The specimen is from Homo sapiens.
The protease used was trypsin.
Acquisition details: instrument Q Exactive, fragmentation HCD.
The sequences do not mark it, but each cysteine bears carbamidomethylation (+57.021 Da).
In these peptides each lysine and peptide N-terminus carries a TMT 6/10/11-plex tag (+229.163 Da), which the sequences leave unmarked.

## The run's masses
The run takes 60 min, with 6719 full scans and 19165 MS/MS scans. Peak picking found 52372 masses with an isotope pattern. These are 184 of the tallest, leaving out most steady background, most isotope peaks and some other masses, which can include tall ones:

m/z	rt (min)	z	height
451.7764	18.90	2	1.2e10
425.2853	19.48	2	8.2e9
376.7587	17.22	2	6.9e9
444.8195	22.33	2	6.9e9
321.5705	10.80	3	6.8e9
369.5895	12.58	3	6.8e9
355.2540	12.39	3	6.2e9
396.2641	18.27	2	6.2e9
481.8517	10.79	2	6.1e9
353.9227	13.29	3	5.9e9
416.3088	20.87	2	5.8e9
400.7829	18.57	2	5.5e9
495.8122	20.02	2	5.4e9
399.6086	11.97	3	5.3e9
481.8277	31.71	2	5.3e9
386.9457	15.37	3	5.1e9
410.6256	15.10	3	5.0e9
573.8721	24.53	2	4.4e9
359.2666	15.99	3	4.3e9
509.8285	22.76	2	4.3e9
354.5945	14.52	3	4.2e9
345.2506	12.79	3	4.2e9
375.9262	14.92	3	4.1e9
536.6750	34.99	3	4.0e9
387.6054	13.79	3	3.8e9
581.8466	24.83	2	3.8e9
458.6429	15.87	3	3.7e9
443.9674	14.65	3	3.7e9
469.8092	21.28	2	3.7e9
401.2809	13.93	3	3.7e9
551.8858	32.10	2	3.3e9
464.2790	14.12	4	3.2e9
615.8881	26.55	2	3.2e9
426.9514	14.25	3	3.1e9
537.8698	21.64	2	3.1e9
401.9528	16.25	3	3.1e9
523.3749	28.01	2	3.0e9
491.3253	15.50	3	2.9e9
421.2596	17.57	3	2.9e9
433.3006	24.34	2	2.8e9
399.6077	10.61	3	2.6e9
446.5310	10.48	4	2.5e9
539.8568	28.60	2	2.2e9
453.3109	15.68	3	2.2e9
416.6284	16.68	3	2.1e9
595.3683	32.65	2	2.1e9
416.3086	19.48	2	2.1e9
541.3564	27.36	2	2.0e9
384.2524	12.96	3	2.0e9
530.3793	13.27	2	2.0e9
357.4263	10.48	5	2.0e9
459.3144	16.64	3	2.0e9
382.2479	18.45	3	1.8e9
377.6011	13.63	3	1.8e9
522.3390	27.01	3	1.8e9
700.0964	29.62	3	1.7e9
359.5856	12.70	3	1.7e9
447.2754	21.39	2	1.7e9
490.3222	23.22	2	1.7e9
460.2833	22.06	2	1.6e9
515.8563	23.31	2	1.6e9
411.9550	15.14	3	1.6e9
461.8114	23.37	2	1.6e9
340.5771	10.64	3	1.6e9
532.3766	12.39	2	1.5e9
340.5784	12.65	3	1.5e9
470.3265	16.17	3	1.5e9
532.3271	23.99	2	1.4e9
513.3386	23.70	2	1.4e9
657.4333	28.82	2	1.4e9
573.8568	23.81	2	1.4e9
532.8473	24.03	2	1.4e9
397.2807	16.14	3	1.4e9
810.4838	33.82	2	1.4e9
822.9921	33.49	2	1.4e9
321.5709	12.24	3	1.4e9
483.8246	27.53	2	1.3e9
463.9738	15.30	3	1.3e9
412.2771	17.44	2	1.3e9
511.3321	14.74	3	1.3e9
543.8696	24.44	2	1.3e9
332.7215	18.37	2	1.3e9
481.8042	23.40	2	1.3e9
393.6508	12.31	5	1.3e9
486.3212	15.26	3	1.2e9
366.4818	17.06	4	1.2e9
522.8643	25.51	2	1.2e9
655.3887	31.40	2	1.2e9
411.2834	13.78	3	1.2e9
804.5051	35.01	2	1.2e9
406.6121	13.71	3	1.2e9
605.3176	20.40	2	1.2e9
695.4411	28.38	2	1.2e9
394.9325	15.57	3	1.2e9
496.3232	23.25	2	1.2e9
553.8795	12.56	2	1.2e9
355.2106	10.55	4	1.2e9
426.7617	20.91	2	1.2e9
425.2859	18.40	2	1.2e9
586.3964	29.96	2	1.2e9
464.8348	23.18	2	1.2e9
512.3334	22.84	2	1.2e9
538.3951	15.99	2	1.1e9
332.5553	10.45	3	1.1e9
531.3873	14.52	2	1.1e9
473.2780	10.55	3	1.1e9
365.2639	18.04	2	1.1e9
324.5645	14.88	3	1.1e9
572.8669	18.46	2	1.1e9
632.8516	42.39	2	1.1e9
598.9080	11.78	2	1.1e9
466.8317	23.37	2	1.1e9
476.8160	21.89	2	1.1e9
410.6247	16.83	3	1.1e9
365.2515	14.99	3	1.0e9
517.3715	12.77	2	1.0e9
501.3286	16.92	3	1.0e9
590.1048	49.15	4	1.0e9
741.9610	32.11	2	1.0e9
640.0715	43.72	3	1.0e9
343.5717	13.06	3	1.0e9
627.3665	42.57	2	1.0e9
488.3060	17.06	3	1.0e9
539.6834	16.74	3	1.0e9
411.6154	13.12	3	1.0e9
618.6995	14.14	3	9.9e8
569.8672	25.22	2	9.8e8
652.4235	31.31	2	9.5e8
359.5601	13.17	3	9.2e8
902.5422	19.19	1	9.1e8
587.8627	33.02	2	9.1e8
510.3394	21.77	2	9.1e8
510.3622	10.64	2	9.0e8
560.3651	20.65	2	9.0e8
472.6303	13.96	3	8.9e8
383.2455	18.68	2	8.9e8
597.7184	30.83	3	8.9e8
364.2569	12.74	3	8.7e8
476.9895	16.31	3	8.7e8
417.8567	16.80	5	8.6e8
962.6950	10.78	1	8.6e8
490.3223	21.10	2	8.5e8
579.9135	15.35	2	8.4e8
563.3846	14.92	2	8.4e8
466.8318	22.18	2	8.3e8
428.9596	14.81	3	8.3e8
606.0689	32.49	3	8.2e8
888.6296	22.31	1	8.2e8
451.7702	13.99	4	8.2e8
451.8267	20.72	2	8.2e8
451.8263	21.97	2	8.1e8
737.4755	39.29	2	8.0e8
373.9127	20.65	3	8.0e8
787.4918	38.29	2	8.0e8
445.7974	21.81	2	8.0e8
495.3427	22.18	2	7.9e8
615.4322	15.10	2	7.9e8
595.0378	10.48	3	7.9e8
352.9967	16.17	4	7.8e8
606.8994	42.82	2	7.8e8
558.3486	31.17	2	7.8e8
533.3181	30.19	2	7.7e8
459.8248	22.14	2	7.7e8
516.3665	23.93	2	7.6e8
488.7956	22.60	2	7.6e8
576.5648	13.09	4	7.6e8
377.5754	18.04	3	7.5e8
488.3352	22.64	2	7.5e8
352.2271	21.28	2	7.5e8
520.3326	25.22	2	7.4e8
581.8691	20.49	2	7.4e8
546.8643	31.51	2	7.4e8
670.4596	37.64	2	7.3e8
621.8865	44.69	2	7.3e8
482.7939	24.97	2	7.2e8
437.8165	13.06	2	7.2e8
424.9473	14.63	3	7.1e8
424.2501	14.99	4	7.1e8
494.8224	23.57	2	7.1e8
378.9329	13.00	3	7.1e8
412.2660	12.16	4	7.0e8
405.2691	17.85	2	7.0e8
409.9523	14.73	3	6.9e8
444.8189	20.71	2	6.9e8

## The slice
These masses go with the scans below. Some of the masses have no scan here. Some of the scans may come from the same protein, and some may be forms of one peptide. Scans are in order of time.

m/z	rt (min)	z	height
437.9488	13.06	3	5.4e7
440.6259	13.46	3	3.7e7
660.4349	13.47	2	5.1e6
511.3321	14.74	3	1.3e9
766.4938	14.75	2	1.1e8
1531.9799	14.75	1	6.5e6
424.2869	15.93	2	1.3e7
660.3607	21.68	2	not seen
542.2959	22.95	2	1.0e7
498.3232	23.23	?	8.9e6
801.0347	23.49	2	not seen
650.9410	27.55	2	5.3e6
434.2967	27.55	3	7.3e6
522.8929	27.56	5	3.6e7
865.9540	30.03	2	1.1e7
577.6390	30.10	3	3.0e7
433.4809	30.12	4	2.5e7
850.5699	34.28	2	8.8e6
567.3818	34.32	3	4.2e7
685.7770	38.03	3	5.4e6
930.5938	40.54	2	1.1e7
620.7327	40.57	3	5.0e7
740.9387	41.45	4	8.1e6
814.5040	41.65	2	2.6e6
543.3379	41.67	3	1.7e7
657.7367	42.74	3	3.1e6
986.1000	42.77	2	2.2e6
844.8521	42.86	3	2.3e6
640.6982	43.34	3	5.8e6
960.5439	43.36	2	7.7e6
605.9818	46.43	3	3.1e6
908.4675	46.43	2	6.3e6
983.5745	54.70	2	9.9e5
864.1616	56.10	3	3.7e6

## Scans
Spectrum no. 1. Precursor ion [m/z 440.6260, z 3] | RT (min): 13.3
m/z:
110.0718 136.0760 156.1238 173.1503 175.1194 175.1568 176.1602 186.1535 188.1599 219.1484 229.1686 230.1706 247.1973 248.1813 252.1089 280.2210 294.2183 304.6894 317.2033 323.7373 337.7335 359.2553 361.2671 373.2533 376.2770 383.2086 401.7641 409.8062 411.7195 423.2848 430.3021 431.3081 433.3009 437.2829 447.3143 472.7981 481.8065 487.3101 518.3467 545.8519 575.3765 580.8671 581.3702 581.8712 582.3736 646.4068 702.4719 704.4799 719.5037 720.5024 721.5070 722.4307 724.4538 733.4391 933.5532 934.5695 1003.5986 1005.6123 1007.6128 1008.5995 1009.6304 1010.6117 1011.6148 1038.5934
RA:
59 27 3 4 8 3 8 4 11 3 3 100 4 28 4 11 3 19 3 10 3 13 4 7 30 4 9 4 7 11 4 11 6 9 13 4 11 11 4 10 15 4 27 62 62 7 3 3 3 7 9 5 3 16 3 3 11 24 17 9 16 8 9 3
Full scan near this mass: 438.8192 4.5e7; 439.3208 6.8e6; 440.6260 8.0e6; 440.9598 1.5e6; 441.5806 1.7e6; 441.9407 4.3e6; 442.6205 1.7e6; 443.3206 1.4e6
Potential peptides:
1) KSAGAAK (high)
Source protein: Histone H1.4 (H1-4, P10412)
Annotation:
230.1706  intact tag
376.2770  y1
733.4391  y6
575.3765  y4
447.3143  y2
359.2553  y1-NH3
437.2829  b5²⁺
401.7641  b4²⁺
373.2533  b3²⁺
646.4068  y5
472.7981  b6²⁺
518.3467  y3
294.2183  b1²⁺
337.7335  b2²⁺

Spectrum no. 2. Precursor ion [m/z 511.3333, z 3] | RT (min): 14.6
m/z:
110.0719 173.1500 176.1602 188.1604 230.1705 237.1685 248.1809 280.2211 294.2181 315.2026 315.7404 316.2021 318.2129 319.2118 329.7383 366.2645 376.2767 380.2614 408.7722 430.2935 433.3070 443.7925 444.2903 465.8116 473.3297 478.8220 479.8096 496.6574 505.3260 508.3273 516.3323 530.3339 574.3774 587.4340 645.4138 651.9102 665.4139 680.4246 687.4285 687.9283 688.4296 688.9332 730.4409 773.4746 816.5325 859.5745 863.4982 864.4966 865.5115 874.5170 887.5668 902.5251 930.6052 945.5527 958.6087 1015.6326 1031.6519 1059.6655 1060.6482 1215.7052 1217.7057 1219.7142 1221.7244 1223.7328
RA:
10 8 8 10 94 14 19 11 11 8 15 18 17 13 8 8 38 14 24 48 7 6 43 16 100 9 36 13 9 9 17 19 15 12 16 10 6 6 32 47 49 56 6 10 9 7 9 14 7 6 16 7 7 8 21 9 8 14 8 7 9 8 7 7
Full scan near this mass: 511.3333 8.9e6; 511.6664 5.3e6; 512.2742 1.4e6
Potential peptides:
1) KATGAATPK (high)
Source protein: Histone H1.4 (H1-4, P10412)
Annotation:
473.3297  y2
230.1705  intact tag
444.2903  b5²⁺
376.2767  y1
479.8096  b6²⁺
408.7722  b4²⁺
958.6087  b6
530.3339  b7²⁺
645.4138  y4
887.5668  b5
574.3774  y3
1059.6655  b7
237.1685  y2²⁺
380.2614  b3²⁺
587.4340  b1
294.2181  b1²⁺
773.4746  y6
505.3260  p-H2O³⁺
816.5325  b4
945.5527  y8
329.7383  b2²⁺
859.5745  a5
874.5170  y7

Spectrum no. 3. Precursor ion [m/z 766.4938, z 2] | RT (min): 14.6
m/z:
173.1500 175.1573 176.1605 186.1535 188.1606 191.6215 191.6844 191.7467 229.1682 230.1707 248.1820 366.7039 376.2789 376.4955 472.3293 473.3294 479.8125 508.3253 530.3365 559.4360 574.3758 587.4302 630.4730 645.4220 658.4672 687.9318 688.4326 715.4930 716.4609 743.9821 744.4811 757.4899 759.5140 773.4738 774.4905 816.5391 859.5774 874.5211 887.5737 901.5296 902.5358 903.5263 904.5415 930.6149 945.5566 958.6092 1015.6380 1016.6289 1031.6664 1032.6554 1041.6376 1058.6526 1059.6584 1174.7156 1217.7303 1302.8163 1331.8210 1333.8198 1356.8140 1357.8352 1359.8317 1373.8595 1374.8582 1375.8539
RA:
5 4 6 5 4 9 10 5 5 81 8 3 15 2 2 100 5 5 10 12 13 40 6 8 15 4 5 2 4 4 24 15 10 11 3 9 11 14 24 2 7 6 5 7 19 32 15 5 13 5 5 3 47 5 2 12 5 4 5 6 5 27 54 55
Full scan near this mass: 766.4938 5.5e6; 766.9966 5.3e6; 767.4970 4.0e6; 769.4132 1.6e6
Same neutral mass as scan 2, at another charge and at about the same time. Recurring here: that scan's b7²⁺, y1, y2, y3, y4, y6, y7 and y8.
Potential peptides:
1) KATGAATPK (high)
Source protein: Histone H1.4 (H1-4, P10412)
Annotation:
473.3294  y2
230.1707  intact tag
1059.6584  b7
587.4302  b1
958.6092  b6
887.5737  b5
945.5566  y8
376.2789  y1
658.4672  b2
757.4899  p-H2O²⁺
874.5211  y7
1031.6664  a7
574.3758  y3
559.4360  a1
859.5774  a5
773.4738  y6
759.5140  b3
530.3365  b7²⁺
816.5391  b4
645.4220  y4
930.6149  a6
630.4730  a2
479.8125  b6²⁺
1041.6376  b7-H2O
716.4609  y5

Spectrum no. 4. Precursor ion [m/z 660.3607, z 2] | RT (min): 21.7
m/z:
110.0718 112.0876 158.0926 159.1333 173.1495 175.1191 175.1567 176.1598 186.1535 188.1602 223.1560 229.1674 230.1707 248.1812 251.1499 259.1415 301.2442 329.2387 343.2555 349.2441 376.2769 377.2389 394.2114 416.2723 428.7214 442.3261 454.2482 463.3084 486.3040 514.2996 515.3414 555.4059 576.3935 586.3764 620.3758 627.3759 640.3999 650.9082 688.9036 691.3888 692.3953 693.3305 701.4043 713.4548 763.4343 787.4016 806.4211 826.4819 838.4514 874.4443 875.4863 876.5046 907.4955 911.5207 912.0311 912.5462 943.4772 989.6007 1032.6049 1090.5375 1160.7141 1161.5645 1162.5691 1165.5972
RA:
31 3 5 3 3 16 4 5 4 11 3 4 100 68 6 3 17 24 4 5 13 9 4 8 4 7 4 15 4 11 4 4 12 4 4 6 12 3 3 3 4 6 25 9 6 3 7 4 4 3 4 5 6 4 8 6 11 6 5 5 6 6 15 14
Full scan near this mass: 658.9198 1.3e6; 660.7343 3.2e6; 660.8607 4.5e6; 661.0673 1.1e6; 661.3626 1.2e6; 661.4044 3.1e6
Potential peptides:
1) FHLCSVATR (high)
Source protein: AP-2 complex subunit alpha-1 (AP2A1, O95782)
Annotation:
230.1707  intact tag
110.0718  imm H
175.1191  y1
514.2996  b2
943.4772  y8
377.2389  b1
806.4211  y7
627.3759  b3
693.3305  y6
349.2441  a1
158.0926  y1-NH3
486.3040  a2
394.2114  b4²⁺
428.7214  b5-H2O²⁺
874.4443  b5
112.0876  imm R-NH3
787.4016  b4
259.1415  y2-NH3

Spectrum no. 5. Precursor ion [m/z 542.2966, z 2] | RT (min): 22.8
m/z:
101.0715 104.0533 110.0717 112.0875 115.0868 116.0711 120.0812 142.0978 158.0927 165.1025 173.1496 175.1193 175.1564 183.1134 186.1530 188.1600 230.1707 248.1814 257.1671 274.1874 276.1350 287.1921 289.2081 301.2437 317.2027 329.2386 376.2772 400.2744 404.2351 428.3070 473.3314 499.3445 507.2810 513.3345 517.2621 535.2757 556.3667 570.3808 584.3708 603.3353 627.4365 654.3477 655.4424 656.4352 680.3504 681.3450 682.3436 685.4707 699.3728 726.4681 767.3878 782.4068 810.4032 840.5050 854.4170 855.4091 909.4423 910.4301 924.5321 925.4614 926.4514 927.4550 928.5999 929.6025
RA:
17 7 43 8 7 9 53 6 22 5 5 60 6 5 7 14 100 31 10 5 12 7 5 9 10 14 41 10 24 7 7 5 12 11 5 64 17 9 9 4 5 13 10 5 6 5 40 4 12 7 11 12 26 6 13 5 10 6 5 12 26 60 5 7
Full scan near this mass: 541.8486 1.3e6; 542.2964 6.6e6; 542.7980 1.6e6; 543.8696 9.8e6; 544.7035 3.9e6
Potential peptides:
1) SSMFQVR (high)
Source protein: Platelet glycoprotein 4 (CD36, P16671)
Annotation:
230.1707  intact tag
535.2757  b3
175.1193  y1
120.0812  imm F
682.3436  b4
810.4032  b5
404.2351  b2
158.0927  y1-NH3
101.0715  imm Q
654.3477  a4
507.2810  a3
782.4068  a5
767.3878  y6
317.2027  b1
112.0875  imm R-NH3
104.0533  imm M
680.3504  y5
289.2081  a1
274.1874  y2
517.2621  b3-H2O

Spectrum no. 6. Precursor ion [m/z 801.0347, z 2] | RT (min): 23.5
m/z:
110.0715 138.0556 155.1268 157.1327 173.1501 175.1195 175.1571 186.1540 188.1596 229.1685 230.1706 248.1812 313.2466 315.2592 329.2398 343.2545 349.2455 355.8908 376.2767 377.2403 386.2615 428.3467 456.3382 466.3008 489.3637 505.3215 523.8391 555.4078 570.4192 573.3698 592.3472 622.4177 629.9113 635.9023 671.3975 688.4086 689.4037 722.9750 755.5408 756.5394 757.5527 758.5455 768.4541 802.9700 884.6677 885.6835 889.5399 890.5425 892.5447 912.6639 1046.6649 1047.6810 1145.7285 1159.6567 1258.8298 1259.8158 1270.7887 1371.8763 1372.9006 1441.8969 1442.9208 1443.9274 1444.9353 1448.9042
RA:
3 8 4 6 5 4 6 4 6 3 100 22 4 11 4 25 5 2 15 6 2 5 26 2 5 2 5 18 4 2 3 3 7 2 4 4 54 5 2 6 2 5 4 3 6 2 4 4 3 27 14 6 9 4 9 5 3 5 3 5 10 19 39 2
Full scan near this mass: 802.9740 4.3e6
Potential peptides:
1) LLVKPSEK (high)
Source protein: Platelet glycoprotein 4 (CD36, P16671)
Annotation:
230.1706  intact tag
689.4037  y4
912.6639  b4
456.3382  b2
343.2545  b1
555.4078  b3
376.2767  y1
1046.6649  y5
315.2592  a1
1258.8298  y7
1145.7285  y6
629.9113  y7²⁺
884.6677  a4
523.8391  y5²⁺
428.3467  a2
570.4192  LVK internal
671.3975  y4-H2O
592.3472  y3
505.3215  y2
573.3698  y6²⁺

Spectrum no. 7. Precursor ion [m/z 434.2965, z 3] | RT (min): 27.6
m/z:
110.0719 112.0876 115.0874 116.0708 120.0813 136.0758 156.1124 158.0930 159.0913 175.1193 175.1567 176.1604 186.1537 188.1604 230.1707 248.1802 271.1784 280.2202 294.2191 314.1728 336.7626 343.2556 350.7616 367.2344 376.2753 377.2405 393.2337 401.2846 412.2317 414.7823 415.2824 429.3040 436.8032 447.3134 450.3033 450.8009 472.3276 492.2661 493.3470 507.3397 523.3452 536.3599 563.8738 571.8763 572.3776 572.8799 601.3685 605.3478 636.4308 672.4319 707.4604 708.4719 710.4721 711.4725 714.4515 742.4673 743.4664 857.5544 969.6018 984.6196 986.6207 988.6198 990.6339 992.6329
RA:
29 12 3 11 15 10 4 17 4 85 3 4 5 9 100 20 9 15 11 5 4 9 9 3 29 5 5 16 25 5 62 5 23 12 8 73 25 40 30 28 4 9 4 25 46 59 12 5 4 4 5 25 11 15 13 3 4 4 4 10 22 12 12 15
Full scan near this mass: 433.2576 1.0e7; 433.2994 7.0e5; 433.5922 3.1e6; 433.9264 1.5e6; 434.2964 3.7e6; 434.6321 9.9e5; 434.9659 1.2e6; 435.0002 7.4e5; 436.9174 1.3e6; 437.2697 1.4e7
Potential peptides:
1) KLEALIR (high)
Source protein: Rho-associated protein kinase 2 (ROCK2, O75116)
Annotation:
230.1707  intact tag
175.1193  y1
450.8009  b4²⁺
415.2824  b3²⁺
507.3397  b5²⁺
472.3276  y4
158.0930  y1-NH3
401.2846  y3
714.4515  y6
601.3685  y5
112.0876  imm R-NH3
294.2191  b1²⁺
350.7616  b2²⁺
271.1784  y2-NH3
314.1728  LEA internal

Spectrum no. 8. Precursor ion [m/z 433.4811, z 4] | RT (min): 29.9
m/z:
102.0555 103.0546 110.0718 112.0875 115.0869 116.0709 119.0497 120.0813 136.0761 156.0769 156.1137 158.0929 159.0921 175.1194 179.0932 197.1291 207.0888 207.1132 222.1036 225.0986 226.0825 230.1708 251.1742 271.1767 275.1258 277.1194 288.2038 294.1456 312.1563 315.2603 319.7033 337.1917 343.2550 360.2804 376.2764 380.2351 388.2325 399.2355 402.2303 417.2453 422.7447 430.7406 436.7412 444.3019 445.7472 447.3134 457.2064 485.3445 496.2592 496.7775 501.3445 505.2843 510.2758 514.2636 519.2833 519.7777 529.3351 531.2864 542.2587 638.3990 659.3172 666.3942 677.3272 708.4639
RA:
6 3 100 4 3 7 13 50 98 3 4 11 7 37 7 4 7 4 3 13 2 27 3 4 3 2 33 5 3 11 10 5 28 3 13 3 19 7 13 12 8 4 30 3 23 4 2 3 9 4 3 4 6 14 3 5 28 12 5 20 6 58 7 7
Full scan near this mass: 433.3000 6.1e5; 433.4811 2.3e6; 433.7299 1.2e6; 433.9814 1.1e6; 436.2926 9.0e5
Potential peptides:
1) IWHHSFYNELR (high)
Source protein: Actin, aortic smooth muscle (ACTA2, P62736) (or a close relative)
Annotation:
110.0718  imm H
136.0761  imm Y
666.3942  b3
120.0813  imm F
175.1194  y1
288.2038  y2
436.7412  b5-H2O²⁺
343.2550  b1
529.3351  b2
230.1708  intact tag
445.7472  b5²⁺
638.3990  a3
514.2636  y4-NH3
402.2303  b4²⁺
225.0986  HS internal
531.2864  y4
417.2453  y3
315.2603  a1
158.0929  y1-NH3
207.0888  HS-H2O internal
399.2355  y3-H2O
677.3272  y5-NH3
159.0921  imm W
510.2758  b6-H2O²⁺
102.0555  imm E
112.0875  imm R-NH3
271.1767  y2-NH3
519.2833  b6²⁺
501.3445  a2
275.1258  HH internal

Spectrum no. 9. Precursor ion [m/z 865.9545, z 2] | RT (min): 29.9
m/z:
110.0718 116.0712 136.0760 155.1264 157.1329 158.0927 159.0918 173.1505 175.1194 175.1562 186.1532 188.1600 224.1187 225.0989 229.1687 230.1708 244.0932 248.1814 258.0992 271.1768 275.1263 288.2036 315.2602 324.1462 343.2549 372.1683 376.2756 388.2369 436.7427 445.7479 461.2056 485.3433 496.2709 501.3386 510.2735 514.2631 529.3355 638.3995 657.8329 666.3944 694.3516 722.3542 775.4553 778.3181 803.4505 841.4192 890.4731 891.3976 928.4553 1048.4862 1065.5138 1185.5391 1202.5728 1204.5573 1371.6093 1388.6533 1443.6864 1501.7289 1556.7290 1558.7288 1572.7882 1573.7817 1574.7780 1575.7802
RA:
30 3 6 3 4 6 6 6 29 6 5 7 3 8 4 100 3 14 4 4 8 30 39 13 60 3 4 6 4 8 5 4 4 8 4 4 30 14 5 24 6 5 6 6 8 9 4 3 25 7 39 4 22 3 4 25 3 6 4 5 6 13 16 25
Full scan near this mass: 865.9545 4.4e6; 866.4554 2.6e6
Same neutral mass as scan 8, in a different charge state and at about the same time. Recurring here: that scan's b1, b2, b3, b5²⁺, y1 and y2.
Potential peptides:
1) IWHHSFYNELR (high)
Source protein: Actin, aortic smooth muscle (ACTA2, P62736) (or a close relative)
Annotation:
230.1708  intact tag
343.2549  b1
1065.5138  y8
315.2602  a1
110.0718  imm H
288.2036  y2
529.3355  b2
175.1194  y1
1388.6533  y10
928.4553  y7
666.3944  b3
1202.5728  y9
638.3995  a3
324.1462  WH internal
841.4192  y6
803.4505  b4
501.3386  a2
275.1263  HH internal
225.0989  HS internal
445.7479  b5²⁺
1048.4862  y8-NH3
136.0760  imm Y
159.0918  imm W
158.0927  y1-NH3
775.4553  a4
694.3516  y5
657.8329  b8²⁺
722.3542  b9²⁺
461.2056  WHH internal
436.7427  b5-H2O²⁺
514.2631  y4-NH3
510.2735  b6-H2O²⁺
1185.5391  y9-NH3
271.1768  y2-NH3
372.1683  HSF internal
244.0932  NE internal

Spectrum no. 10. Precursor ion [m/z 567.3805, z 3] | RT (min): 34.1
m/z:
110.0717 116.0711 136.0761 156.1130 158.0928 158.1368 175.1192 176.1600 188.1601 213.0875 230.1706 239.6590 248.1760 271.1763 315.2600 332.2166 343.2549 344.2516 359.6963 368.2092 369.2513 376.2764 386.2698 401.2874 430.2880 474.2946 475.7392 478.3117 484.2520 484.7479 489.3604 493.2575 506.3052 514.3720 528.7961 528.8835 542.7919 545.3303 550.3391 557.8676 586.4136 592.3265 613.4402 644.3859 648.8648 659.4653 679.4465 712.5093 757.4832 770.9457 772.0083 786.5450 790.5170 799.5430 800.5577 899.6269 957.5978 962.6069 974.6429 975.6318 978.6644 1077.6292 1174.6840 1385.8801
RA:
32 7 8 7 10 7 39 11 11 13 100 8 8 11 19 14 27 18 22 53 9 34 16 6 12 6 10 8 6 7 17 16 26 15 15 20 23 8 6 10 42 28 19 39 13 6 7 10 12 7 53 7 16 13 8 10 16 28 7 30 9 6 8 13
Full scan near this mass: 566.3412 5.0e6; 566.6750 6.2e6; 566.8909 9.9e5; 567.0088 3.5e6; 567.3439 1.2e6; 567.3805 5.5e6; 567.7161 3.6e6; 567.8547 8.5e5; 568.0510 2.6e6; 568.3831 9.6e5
Potential peptides:
1) LSVDLKPLK (high)
Source protein: Myosin-binding protein C, slow-type (MYBPC1, Q00872)
Annotation:
230.1706  intact tag
586.4136  y3
644.3859  b4
376.2764  y1
343.2549  b1
528.8835  y5²⁺
315.2600  a1
489.3604  y2
430.2880  b2
557.8676  b6²⁺
679.4465  y8²⁺
Apparently also in the isolation window: RHPDYSVVLLLR, charge 3, m/z 566.34; its peaks: y1 175.1192, y3 401.2874, y4 514.3720, y5 613.4402, y6 712.5093, y7 799.5430, y8 962.6069, y9 1077.6292, y10 1174.6840

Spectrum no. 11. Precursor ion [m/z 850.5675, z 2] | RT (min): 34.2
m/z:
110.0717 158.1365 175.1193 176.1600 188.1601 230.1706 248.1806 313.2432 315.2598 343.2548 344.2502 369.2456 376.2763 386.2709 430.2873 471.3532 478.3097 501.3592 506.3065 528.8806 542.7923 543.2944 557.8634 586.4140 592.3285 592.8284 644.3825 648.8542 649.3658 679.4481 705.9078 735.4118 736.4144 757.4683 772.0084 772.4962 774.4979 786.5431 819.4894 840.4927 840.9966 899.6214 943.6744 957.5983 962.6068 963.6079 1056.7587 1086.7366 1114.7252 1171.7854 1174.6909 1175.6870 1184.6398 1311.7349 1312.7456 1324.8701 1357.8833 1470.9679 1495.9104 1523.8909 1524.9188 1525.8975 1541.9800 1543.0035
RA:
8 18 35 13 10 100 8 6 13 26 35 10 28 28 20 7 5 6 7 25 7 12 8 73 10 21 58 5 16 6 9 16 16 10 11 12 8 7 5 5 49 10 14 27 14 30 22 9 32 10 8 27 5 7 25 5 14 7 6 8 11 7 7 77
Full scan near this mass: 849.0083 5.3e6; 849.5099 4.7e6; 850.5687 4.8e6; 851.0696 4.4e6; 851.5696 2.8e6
Same neutral mass as scan 10, at another charge and at about the same time. The peaks in common include that scan's b1, b2, b4, b6²⁺, y1, y3, y5²⁺ and y8²⁺.
Potential peptides:
1) LSVDLKPLK (high)
Source protein: Myosin-binding protein C, slow-type (MYBPC1, Q00872)
Annotation:
230.1706  intact tag
586.4140  y3
644.3825  b4
1114.7252  b6
376.2763  y1
343.2548  b1
528.8806  y5²⁺
1056.7587  y5
430.2873  b2
943.6744  y4
1357.8833  y8
315.2598  a1
757.4683  b5
1171.7854  y6
1086.7366  a6
557.8634  b6²⁺
471.3532  y2-H2O
679.4481  y8²⁺
501.3592  a3
1324.8701  b8

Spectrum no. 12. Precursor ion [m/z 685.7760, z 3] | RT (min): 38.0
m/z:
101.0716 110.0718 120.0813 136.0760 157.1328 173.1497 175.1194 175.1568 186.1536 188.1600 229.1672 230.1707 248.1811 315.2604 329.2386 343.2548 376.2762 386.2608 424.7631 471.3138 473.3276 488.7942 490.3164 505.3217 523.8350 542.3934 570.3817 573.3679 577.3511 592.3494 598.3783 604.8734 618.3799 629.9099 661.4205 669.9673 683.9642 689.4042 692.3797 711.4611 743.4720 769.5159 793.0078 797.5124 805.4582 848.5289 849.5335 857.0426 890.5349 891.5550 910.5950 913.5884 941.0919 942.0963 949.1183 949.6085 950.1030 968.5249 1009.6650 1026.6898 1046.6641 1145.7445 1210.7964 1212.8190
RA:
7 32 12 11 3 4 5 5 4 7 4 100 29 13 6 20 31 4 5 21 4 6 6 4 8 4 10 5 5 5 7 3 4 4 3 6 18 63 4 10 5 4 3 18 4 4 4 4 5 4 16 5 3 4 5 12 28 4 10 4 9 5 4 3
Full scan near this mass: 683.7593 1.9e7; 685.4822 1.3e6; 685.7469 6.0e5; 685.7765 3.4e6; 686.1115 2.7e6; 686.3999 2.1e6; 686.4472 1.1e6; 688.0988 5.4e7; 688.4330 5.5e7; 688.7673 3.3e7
Against scan 6, this peptide measures about 454.25 Da heavier. The peaks in common include scan 6's y2, y3, y4, y5, y5²⁺, y6, y6²⁺ and y7²⁺. Shifted by that mass: that scan's b2 to 910.5950 (b6 here), b3 to 1009.6650 (b7 here).
Potential peptides:
1) LQVNLLVKPSEK (high)
Source protein: Platelet glycoprotein 4 (CD36, P16671)
Annotation:
230.1707  intact tag
689.4042  y4
376.2762  y1
471.3138  b2
343.2548  b1
797.5124  b5
683.9642  b8²⁺
910.5950  b6
315.2604  a1
1009.6650  b7
570.3817  b3
1046.6641  y5
523.8350  y5²⁺
101.0716  imm Q
592.3494  y3
573.3679  y6²⁺
1145.7445  y6
743.4720  y9²⁺
857.0426  y11²⁺
769.5159  a5
505.3217  y2
542.3934  a3
629.9099  y7²⁺
848.5289  y11-NH3²⁺
793.0078  y10²⁺

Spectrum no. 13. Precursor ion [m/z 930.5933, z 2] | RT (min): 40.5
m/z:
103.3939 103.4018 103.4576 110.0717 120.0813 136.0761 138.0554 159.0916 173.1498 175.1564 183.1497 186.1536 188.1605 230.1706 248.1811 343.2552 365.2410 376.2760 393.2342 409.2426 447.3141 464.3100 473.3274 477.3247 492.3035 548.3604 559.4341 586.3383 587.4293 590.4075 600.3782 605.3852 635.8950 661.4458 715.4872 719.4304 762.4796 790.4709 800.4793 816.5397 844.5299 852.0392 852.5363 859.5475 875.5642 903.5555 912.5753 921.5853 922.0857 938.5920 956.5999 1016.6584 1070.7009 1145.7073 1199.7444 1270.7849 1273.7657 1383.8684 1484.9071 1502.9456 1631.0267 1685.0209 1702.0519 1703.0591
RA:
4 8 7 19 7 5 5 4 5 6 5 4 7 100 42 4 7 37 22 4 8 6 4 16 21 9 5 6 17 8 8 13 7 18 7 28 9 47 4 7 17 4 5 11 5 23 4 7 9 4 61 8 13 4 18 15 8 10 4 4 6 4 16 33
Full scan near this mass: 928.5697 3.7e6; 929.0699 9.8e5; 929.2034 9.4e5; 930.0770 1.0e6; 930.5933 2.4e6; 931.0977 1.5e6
Potential peptides:
1) KQELLEALTK (high)
Source protein: X-ray repair cross-complementing protein 6 (XRCC6, P12956)
Annotation:
230.1706  intact tag
376.2760  y1
661.4458  y4
1199.7444  b6
587.4293  b1
844.5299  b3
477.3247  y2
1270.7849  b7
1070.7009  b5
1383.8684  b8
922.0857  p-NH3²⁺
1273.7657  y9
1016.6584  y7
590.4075  y3
600.3782  b6²⁺
816.5397  a3
715.4872  b2
921.5853  p-H2O²⁺
635.8950  b7²⁺
559.4341  a1
1145.7073  y8
1484.9071  b9

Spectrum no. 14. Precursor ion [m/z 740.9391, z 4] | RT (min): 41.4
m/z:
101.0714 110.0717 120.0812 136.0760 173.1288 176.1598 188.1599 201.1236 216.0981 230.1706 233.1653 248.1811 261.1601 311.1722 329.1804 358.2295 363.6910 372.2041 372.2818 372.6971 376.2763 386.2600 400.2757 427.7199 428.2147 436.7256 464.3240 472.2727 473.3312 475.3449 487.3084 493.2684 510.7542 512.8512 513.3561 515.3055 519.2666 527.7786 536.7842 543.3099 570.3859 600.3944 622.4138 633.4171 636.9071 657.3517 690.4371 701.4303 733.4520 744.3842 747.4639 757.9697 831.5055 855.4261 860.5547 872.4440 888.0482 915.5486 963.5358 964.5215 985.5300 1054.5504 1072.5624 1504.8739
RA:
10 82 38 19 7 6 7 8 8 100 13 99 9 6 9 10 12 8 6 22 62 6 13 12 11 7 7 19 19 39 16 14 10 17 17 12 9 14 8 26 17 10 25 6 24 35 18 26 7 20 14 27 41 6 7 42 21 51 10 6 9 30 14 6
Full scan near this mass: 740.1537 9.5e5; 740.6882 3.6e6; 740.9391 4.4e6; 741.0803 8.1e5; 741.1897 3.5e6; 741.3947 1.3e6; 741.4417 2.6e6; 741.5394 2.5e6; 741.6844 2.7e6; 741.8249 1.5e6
Potential peptides:
1) QNANSQLSILFIEKPQGGTVK at M+1 (high)
Source protein: Myosin-binding protein C, slow-type (MYBPC1, Q00872)
Annotation:
230.1706  intact tag
376.2763  y1
915.5486  y7
872.4440  b6
831.5055  y11²⁺
475.3449  y2
120.0812  imm F
657.3517  b4
1054.5504  b8-H2O
757.9697  y10²⁺
701.4303  y9²⁺
543.3099  b3
636.9071  y8²⁺
888.0482  y12²⁺
744.3842  b5
472.2727  b2
690.4371  y5
487.3084  EK internal
1072.5624  b8
747.4639  FIEK internal
233.1653  LF-CO internal
101.0714  imm Q
600.3944  IEK internal
358.2295  b1
329.1804  SQL internal
261.1601  LF internal
985.5300  b7
216.0981  SQ internal
201.1236  LS internal
173.1288  LS-CO internal
311.1722  SQL-H2O internal
633.4171  y4

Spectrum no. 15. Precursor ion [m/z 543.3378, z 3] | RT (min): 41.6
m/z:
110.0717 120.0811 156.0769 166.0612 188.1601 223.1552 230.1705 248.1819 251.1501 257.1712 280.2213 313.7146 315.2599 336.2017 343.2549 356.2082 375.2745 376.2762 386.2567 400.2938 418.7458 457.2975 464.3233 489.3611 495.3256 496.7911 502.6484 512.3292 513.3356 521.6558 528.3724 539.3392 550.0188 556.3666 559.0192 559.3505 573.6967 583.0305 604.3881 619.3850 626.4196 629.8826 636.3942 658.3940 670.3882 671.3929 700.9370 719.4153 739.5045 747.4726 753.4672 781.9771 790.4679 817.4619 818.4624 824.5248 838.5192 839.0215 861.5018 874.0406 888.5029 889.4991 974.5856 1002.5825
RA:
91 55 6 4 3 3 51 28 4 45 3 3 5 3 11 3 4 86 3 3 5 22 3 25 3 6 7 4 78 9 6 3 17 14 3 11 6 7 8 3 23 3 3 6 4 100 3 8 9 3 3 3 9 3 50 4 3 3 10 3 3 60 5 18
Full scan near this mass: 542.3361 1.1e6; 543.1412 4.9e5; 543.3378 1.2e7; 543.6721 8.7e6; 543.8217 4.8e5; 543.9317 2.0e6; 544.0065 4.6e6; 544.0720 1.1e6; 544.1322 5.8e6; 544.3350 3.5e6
Potential peptides:
1) LNVDFALIHK (high)
Source protein: Ribose-phosphate pyrophosphokinase 1 (PRPS1, P60891) (or a close relative)
Annotation:
671.3929  b4
110.0717  imm H
376.2762  y1
513.3356  y2
889.4991  b6
120.0811  imm F
230.1705  intact tag
818.4624  b5
257.1712  y2²⁺
626.4196  y3
457.2975  b2
1002.5825  b7
556.3666  b3
343.2549  b1
861.5018  a6
739.5045  y4
790.4679  a5
528.3724  a3
974.5856  a7
315.2599  a1
251.1501  IH internal
313.7146  y3²⁺
539.3392  b3-NH3
495.3256  y2-H2O
223.1552  IH-CO internal

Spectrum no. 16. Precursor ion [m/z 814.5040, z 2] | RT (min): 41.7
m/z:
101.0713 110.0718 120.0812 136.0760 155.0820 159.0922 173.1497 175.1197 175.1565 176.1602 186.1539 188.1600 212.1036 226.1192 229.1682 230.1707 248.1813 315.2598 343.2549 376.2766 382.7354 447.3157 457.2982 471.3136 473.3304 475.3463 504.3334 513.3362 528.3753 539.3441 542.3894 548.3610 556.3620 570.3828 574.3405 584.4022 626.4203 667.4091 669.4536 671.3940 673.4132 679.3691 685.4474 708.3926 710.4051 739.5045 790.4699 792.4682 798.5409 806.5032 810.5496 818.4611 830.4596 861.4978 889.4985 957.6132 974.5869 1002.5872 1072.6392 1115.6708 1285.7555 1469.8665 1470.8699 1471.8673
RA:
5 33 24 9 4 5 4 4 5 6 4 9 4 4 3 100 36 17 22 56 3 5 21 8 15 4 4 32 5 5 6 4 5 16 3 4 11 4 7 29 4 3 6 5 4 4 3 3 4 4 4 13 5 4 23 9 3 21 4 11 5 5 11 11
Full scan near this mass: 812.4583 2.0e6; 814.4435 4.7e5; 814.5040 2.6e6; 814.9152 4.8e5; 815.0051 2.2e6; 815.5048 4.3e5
The same neutral mass as scan 15, in a different charge state and at about the same time. The peaks in common include scan 15's b4, b5, b6, b7, y1, y2, y3 and y4.
Potential peptides:
1) LNVDFALIHK (high)
Source protein: Ribose-phosphate pyrophosphokinase 1 (PRPS1, P60891) (or a close relative)
Annotation:
230.1707  intact tag
376.2766  y1
110.0718  imm H
513.3362  y2
671.3940  b4
120.0812  imm F
889.4985  b6
343.2549  b1
457.2982  b2
1002.5872  b7
315.2598  a1
818.4611  b5
1115.6708  b8
626.4203  y3
957.6132  y6
1285.7555  y9
528.3753  a3
539.3441  b3-NH3
556.3620  b3
1072.6392  y7
739.5045  y4
810.5496  y5
974.5869  a7
790.4699  a5

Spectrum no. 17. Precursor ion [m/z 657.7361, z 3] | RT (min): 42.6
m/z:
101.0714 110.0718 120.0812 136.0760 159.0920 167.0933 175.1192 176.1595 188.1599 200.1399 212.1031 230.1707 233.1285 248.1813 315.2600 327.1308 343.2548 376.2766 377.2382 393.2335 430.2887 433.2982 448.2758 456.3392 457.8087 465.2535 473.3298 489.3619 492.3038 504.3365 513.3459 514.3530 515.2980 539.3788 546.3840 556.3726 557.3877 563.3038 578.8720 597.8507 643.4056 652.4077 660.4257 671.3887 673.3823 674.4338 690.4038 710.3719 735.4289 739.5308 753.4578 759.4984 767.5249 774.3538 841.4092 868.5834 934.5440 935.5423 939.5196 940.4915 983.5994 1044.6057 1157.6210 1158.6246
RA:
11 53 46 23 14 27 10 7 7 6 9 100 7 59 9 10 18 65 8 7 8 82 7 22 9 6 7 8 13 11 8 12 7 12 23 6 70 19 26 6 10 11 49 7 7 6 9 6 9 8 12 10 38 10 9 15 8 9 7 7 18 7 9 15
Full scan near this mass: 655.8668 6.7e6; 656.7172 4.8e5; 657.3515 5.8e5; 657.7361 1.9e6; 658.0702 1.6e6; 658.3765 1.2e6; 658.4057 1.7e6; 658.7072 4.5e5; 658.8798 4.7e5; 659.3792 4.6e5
Potential peptides:
1) ILTPLTDQTVNLGK (high)
Source protein: Myosin-binding protein C, slow-type (MYBPC1, Q00872)
Annotation:
230.1707  intact tag
433.2982  y2
557.3877  b3
376.2766  y1
660.4257  y4
767.5249  b5
546.3840  y3
456.3392  b2
343.2548  b1
983.5994  b7
539.3788  b3-H2O
101.0714  imm Q
643.4056  y4-NH3
759.4984  y5
315.2600  a1
739.5308  a5

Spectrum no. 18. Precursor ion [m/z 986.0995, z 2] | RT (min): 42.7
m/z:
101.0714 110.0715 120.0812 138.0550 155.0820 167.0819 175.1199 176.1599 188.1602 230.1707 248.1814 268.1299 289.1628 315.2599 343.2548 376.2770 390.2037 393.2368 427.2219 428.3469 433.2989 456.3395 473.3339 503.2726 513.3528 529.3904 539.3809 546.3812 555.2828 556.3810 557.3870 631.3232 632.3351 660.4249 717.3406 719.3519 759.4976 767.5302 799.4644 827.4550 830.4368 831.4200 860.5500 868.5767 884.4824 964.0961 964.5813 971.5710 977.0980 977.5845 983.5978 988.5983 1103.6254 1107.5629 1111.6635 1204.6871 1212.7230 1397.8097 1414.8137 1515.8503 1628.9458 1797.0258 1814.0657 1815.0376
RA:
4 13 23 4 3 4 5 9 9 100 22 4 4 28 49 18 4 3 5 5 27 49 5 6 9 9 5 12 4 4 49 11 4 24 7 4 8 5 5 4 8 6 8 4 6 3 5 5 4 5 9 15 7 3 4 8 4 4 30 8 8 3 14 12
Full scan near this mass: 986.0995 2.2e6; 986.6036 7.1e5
The same neutral mass as scan 17, at another charge and at about the same time. Shared peaks include that scan's b3, b5, b7, y1, y2, y3, y4 and y5.
Potential peptides:
1) ILTPLTDQTVNLGK (high)
Source protein: Myosin-binding protein C, slow-type (MYBPC1, Q00872)
Annotation:
230.1707  intact tag
343.2548  b1
557.3870  b3
456.3395  b2
1414.8137  y11
315.2599  a1
433.2989  y2
660.4249  y4
376.2770  y1
988.5983  y7
546.3812  y3
983.5978  b7
529.3904  a3
1628.9458  y13
759.4976  y5
860.5500  y6
1204.6871  y9
1515.8503  y12
1103.6254  y8
977.5845  p-NH3²⁺
971.5710  y7-NH3
539.3809  b3-H2O
428.3469  a2
427.2219  PLTD internal
767.5302  b5
1212.7230  b9
1397.8097  y11-NH3
101.0714  imm Q
868.5767  b6
977.0980  p-H2O²⁺
555.2828  PLTDQ internal
1111.6635  b8

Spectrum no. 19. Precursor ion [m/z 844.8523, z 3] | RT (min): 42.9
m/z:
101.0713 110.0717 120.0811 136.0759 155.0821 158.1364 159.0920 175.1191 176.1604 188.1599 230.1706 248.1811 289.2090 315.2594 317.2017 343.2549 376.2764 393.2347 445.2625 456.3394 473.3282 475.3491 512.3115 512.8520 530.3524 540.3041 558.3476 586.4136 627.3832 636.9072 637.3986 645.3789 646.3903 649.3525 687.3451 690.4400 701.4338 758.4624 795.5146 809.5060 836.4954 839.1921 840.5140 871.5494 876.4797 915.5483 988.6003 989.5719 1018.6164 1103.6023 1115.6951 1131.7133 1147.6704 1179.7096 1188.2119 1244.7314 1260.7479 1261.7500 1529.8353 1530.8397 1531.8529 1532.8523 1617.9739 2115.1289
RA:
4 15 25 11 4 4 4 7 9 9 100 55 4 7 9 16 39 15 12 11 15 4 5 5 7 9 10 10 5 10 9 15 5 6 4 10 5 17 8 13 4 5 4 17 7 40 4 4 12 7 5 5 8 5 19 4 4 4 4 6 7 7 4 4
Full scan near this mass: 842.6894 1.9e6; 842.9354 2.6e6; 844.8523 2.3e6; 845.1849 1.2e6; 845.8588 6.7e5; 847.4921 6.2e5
Potential peptides:
1) SQLSILFIEKPQGGTVK (high)
Source protein: Myosin-binding protein C, slow-type (MYBPC1, Q00872)
Annotation:
230.1706  intact tag
915.5483  y7
376.2764  y1
120.0811  imm F
871.5494  b6
758.4624  b5
645.3789  b4
809.5060  b10²⁺
1018.6164  b7
445.2625  b2
690.4400  y5
636.9072  y8²⁺
558.3476  b3
317.2017  b1
530.3524  a3
1131.7133  b8
701.4338  y9²⁺
289.2090  a1
1261.7500  b9 M+1
1260.7479  b9
475.3491  y2
101.0713  imm Q

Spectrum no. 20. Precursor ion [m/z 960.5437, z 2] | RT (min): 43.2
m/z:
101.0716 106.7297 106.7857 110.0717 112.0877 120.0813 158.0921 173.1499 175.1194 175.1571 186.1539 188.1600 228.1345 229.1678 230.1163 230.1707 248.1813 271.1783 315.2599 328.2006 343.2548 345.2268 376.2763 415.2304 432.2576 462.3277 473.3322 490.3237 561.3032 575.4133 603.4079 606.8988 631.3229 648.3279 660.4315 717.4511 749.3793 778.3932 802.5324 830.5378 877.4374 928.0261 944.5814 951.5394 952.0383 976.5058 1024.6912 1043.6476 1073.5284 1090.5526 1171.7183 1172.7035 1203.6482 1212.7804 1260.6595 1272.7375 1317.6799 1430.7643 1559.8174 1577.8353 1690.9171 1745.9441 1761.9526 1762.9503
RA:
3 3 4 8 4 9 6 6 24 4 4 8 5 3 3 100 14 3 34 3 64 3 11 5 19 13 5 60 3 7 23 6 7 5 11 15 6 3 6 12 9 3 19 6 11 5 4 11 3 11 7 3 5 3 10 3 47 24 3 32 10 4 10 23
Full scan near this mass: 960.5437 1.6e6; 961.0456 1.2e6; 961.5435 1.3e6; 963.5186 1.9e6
Potential peptides:
1) LFIGGLNVQTSESGLR (high)
Source protein: Heterogeneous nuclear ribonucleoprotein A0 (HNRNPA0, Q13151)
Annotation:
230.1707  intact tag
343.2548  b1
490.3237  b2
1317.6799  y13
315.2599  a1
1577.8353  y15
175.1194  y1
1430.7643  y14
603.4079  b3
944.5814  b7
432.2576  y4
717.4511  b5
462.3277  a2
830.5378  b6
660.4315  b4
1043.6476  b8
952.0383  p-NH3²⁺
1090.5526  y10
1260.6595  y12
120.0813  imm F
877.4374  y8
575.4133  a3
1171.7183  b9
749.3793  y7
951.5394  p-H2O²⁺
158.0921  y1-NH3
976.5058  y9
1203.6482  y11
228.1345  LN internal
415.2304  y4-NH3
648.3279  y6
112.0877  imm R-NH3
230.1163  QT internal
345.2268  y3
328.2006  y3-NH3
1559.8174  y15-H2O
561.3032  y5
271.1783  y2-NH3
101.0716  imm Q
1073.5284  y10-NH3

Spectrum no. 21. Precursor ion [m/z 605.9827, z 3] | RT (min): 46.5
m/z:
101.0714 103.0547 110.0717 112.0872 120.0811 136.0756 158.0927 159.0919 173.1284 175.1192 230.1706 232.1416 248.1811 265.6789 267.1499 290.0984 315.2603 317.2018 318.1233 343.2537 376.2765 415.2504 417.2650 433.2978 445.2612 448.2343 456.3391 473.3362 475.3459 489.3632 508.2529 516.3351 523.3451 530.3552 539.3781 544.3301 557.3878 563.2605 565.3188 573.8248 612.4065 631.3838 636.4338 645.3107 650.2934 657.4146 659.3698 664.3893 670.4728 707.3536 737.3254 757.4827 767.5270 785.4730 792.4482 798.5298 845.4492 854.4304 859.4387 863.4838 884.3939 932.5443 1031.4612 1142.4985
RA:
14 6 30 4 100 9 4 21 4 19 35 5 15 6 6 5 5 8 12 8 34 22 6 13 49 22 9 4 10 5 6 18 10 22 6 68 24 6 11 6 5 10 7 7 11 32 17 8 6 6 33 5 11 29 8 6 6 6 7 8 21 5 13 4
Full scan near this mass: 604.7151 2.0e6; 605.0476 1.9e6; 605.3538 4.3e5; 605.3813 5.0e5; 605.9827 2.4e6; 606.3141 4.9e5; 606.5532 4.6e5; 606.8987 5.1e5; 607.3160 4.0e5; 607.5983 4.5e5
Potential peptides:
1) SQVLQFFSSDICR (high)
Source protein: Platelet glycoprotein 4 (CD36, P16671)
Annotation:
120.0811  imm F
544.3301  b3
445.2612  b2
230.1706  intact tag
737.3254  y6
657.4146  b4
785.4730  b5
448.2343  y3
884.3939  y7
175.1192  y1
516.3351  a3
101.0714  imm Q
1031.4612  y8
318.1233  y2-NH3
650.2934  y5
317.2018  b1
417.2650  a2
563.2605  y4
757.4827  a5
932.5443  b6
290.0984  SSD internal
1142.4985  y9-NH3
158.0927  y1-NH3
112.0872  imm R-NH3

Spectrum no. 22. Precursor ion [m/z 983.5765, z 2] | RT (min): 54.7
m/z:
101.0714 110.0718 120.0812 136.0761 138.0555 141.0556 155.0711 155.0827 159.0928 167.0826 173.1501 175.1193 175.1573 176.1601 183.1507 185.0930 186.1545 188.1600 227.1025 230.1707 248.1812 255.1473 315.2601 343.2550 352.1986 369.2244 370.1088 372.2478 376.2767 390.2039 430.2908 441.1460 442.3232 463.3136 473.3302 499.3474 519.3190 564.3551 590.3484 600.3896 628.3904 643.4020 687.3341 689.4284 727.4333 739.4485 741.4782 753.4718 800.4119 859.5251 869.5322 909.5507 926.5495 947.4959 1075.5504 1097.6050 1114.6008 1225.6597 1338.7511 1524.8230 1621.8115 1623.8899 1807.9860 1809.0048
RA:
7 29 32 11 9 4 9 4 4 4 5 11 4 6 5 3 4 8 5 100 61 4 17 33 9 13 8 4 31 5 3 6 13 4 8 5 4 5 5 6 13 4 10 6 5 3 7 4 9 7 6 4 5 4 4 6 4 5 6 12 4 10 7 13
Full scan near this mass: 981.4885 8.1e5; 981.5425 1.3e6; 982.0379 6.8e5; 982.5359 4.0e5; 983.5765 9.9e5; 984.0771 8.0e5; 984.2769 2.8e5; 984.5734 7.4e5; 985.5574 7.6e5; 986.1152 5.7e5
Potential peptides:
1) LVGELQGMGLGSLLPPR (high)
Source protein: Tumor necrosis factor alpha-induced protein 2 (TNFAIP2, Q03169)
Annotation:
230.1707  intact tag
343.2550  b1
315.2601  a1
628.3904  b4
369.2244  y3
442.3232  b2
1524.8230  y15
175.1193  y1
1623.8899  y16
352.1986  y3-NH3
741.4782  b5
101.0714  imm Q
869.5322  b6
1097.6050  y11
600.3896  a4
1338.7511  y13
1225.6597  y12
926.5495  b7
499.3474  b3
1114.6008  b9
909.5507  y9
255.1473  y2-NH3
739.4485  y7

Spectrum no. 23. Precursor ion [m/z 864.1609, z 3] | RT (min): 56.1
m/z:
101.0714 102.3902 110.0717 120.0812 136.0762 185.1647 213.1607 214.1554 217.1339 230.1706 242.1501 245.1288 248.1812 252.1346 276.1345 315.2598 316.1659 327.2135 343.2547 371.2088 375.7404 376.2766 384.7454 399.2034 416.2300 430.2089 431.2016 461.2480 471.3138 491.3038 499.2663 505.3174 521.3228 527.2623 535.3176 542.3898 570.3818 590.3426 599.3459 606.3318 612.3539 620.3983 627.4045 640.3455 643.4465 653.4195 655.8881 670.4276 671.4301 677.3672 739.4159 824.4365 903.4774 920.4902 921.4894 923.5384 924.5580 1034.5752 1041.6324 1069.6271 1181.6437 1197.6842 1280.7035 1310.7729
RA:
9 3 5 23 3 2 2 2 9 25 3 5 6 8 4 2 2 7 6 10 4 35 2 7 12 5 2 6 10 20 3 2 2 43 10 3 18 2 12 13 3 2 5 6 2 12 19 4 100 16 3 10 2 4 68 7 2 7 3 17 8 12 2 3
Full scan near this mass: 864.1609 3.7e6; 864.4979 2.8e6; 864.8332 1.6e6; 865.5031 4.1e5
Potential peptides:
1) IQVTPPGFQLVFLPFADDK (high)
Source protein: X-ray repair cross-complementing protein 6 (XRCC6, P12956)
Annotation:
671.4301  b4
921.4894  y6
527.2623  PPGFQ internal
376.2766  y1
230.1706  intact tag
120.0812  imm F
491.3038  y2
570.3818  b3
1069.6271  b8
677.3672  y4
606.3318  y3
1197.6842  b9
653.4195  b4-H2O
471.3138  b2
824.4365  y5
101.0714  imm Q
217.1339  PF-CO internal
1181.6437  y8
252.1346  PPG internal
399.2034  PPGF internal
1034.5752  y7
640.3455  PPGFQL internal
461.2480  y6²⁺
343.2547  b1
430.2089  PGFQ internal
245.1288  PF internal
276.1345  FQ internal
542.3898  a3
242.1501  QL internal
1041.6324  a8
1310.7729  b10
315.2598  a1
213.1607  LV internal
214.1554  QL-CO internal
903.4774  y6-H2O
316.1659  PFA internal
185.1647  LV-CO internal
1280.7035  y9

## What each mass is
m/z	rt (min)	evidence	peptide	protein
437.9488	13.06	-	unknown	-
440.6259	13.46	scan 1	KSAGAAK	H1-4
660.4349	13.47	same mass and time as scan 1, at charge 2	KSAGAAK	H1-4
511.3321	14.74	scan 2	KATGAATPK	H1-4
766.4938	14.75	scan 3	KATGAATPK	H1-4
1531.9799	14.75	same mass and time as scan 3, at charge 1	KATGAATPK	H1-4
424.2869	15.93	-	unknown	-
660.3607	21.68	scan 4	FHLCSVATR	AP2A1
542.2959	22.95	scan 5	SSMFQVR	CD36
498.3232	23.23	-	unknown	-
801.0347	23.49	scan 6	LLVKPSEK	CD36
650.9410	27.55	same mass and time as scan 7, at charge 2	KLEALIR	ROCK2
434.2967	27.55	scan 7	KLEALIR	ROCK2
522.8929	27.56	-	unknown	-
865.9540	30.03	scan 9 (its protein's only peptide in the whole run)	IWHHSFYNELR	ACTA2 (or a close relative) (rests on one peptide)
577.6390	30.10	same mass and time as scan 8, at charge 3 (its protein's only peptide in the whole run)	IWHHSFYNELR	ACTA2 (or a close relative) (rests on one peptide)
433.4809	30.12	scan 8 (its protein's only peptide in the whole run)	IWHHSFYNELR	ACTA2 (or a close relative) (rests on one peptide)
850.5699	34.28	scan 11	LSVDLKPLK	MYBPC1
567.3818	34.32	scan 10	LSVDLKPLK	MYBPC1
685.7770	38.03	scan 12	LQVNLLVKPSEK	CD36
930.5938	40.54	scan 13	KQELLEALTK	XRCC6
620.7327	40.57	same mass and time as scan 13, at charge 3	KQELLEALTK	XRCC6
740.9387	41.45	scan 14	QNANSQLSILFIEKPQGGTVK at M+1	MYBPC1
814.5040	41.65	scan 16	LNVDFALIHK	PRPS1 (or a close relative)
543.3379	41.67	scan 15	LNVDFALIHK	PRPS1 (or a close relative)
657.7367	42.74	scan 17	ILTPLTDQTVNLGK	MYBPC1
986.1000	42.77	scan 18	ILTPLTDQTVNLGK	MYBPC1
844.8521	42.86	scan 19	SQLSILFIEKPQGGTVK	MYBPC1
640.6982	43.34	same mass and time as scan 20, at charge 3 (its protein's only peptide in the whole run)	LFIGGLNVQTSESGLR	HNRNPA0 (rests on one peptide)
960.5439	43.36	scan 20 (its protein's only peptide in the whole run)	LFIGGLNVQTSESGLR	HNRNPA0 (rests on one peptide)
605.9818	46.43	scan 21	SQVLQFFSSDICR	CD36
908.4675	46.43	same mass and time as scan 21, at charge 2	SQVLQFFSSDICR	CD36
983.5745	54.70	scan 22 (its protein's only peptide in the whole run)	LVGELQGMGLGSLLPPR	TNFAIP2 (rests on one peptide)
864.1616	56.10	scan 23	IQVTPPGFQLVFLPFADDK	XRCC6

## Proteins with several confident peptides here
- Scans 1, 2 and 3: 2 peptides of Histone H1.4 (H1-4, P10412). These scans cover residues 26-32 and 140-148 of its 219 residues.
- Scans 5, 6, 12 and 21: 4 peptides of Platelet glycoprotein 4 (CD36, P16671). These scans cover residues 167-173, 261-273 and 387-398 of its 472 residues.
- Scans 10, 11, 14, 17, 18 and 19: 4 peptides of Myosin-binding protein C, slow-type (MYBPC1, Q00872). These scans cover residues 50-70 and 426-448 of its 1141 residues.
- Scans 13 and 23: 2 peptides of X-ray repair cross-complementing protein 6 (XRCC6, P12956). These scans cover residues 425-443 and 596-605 of its 609 residues.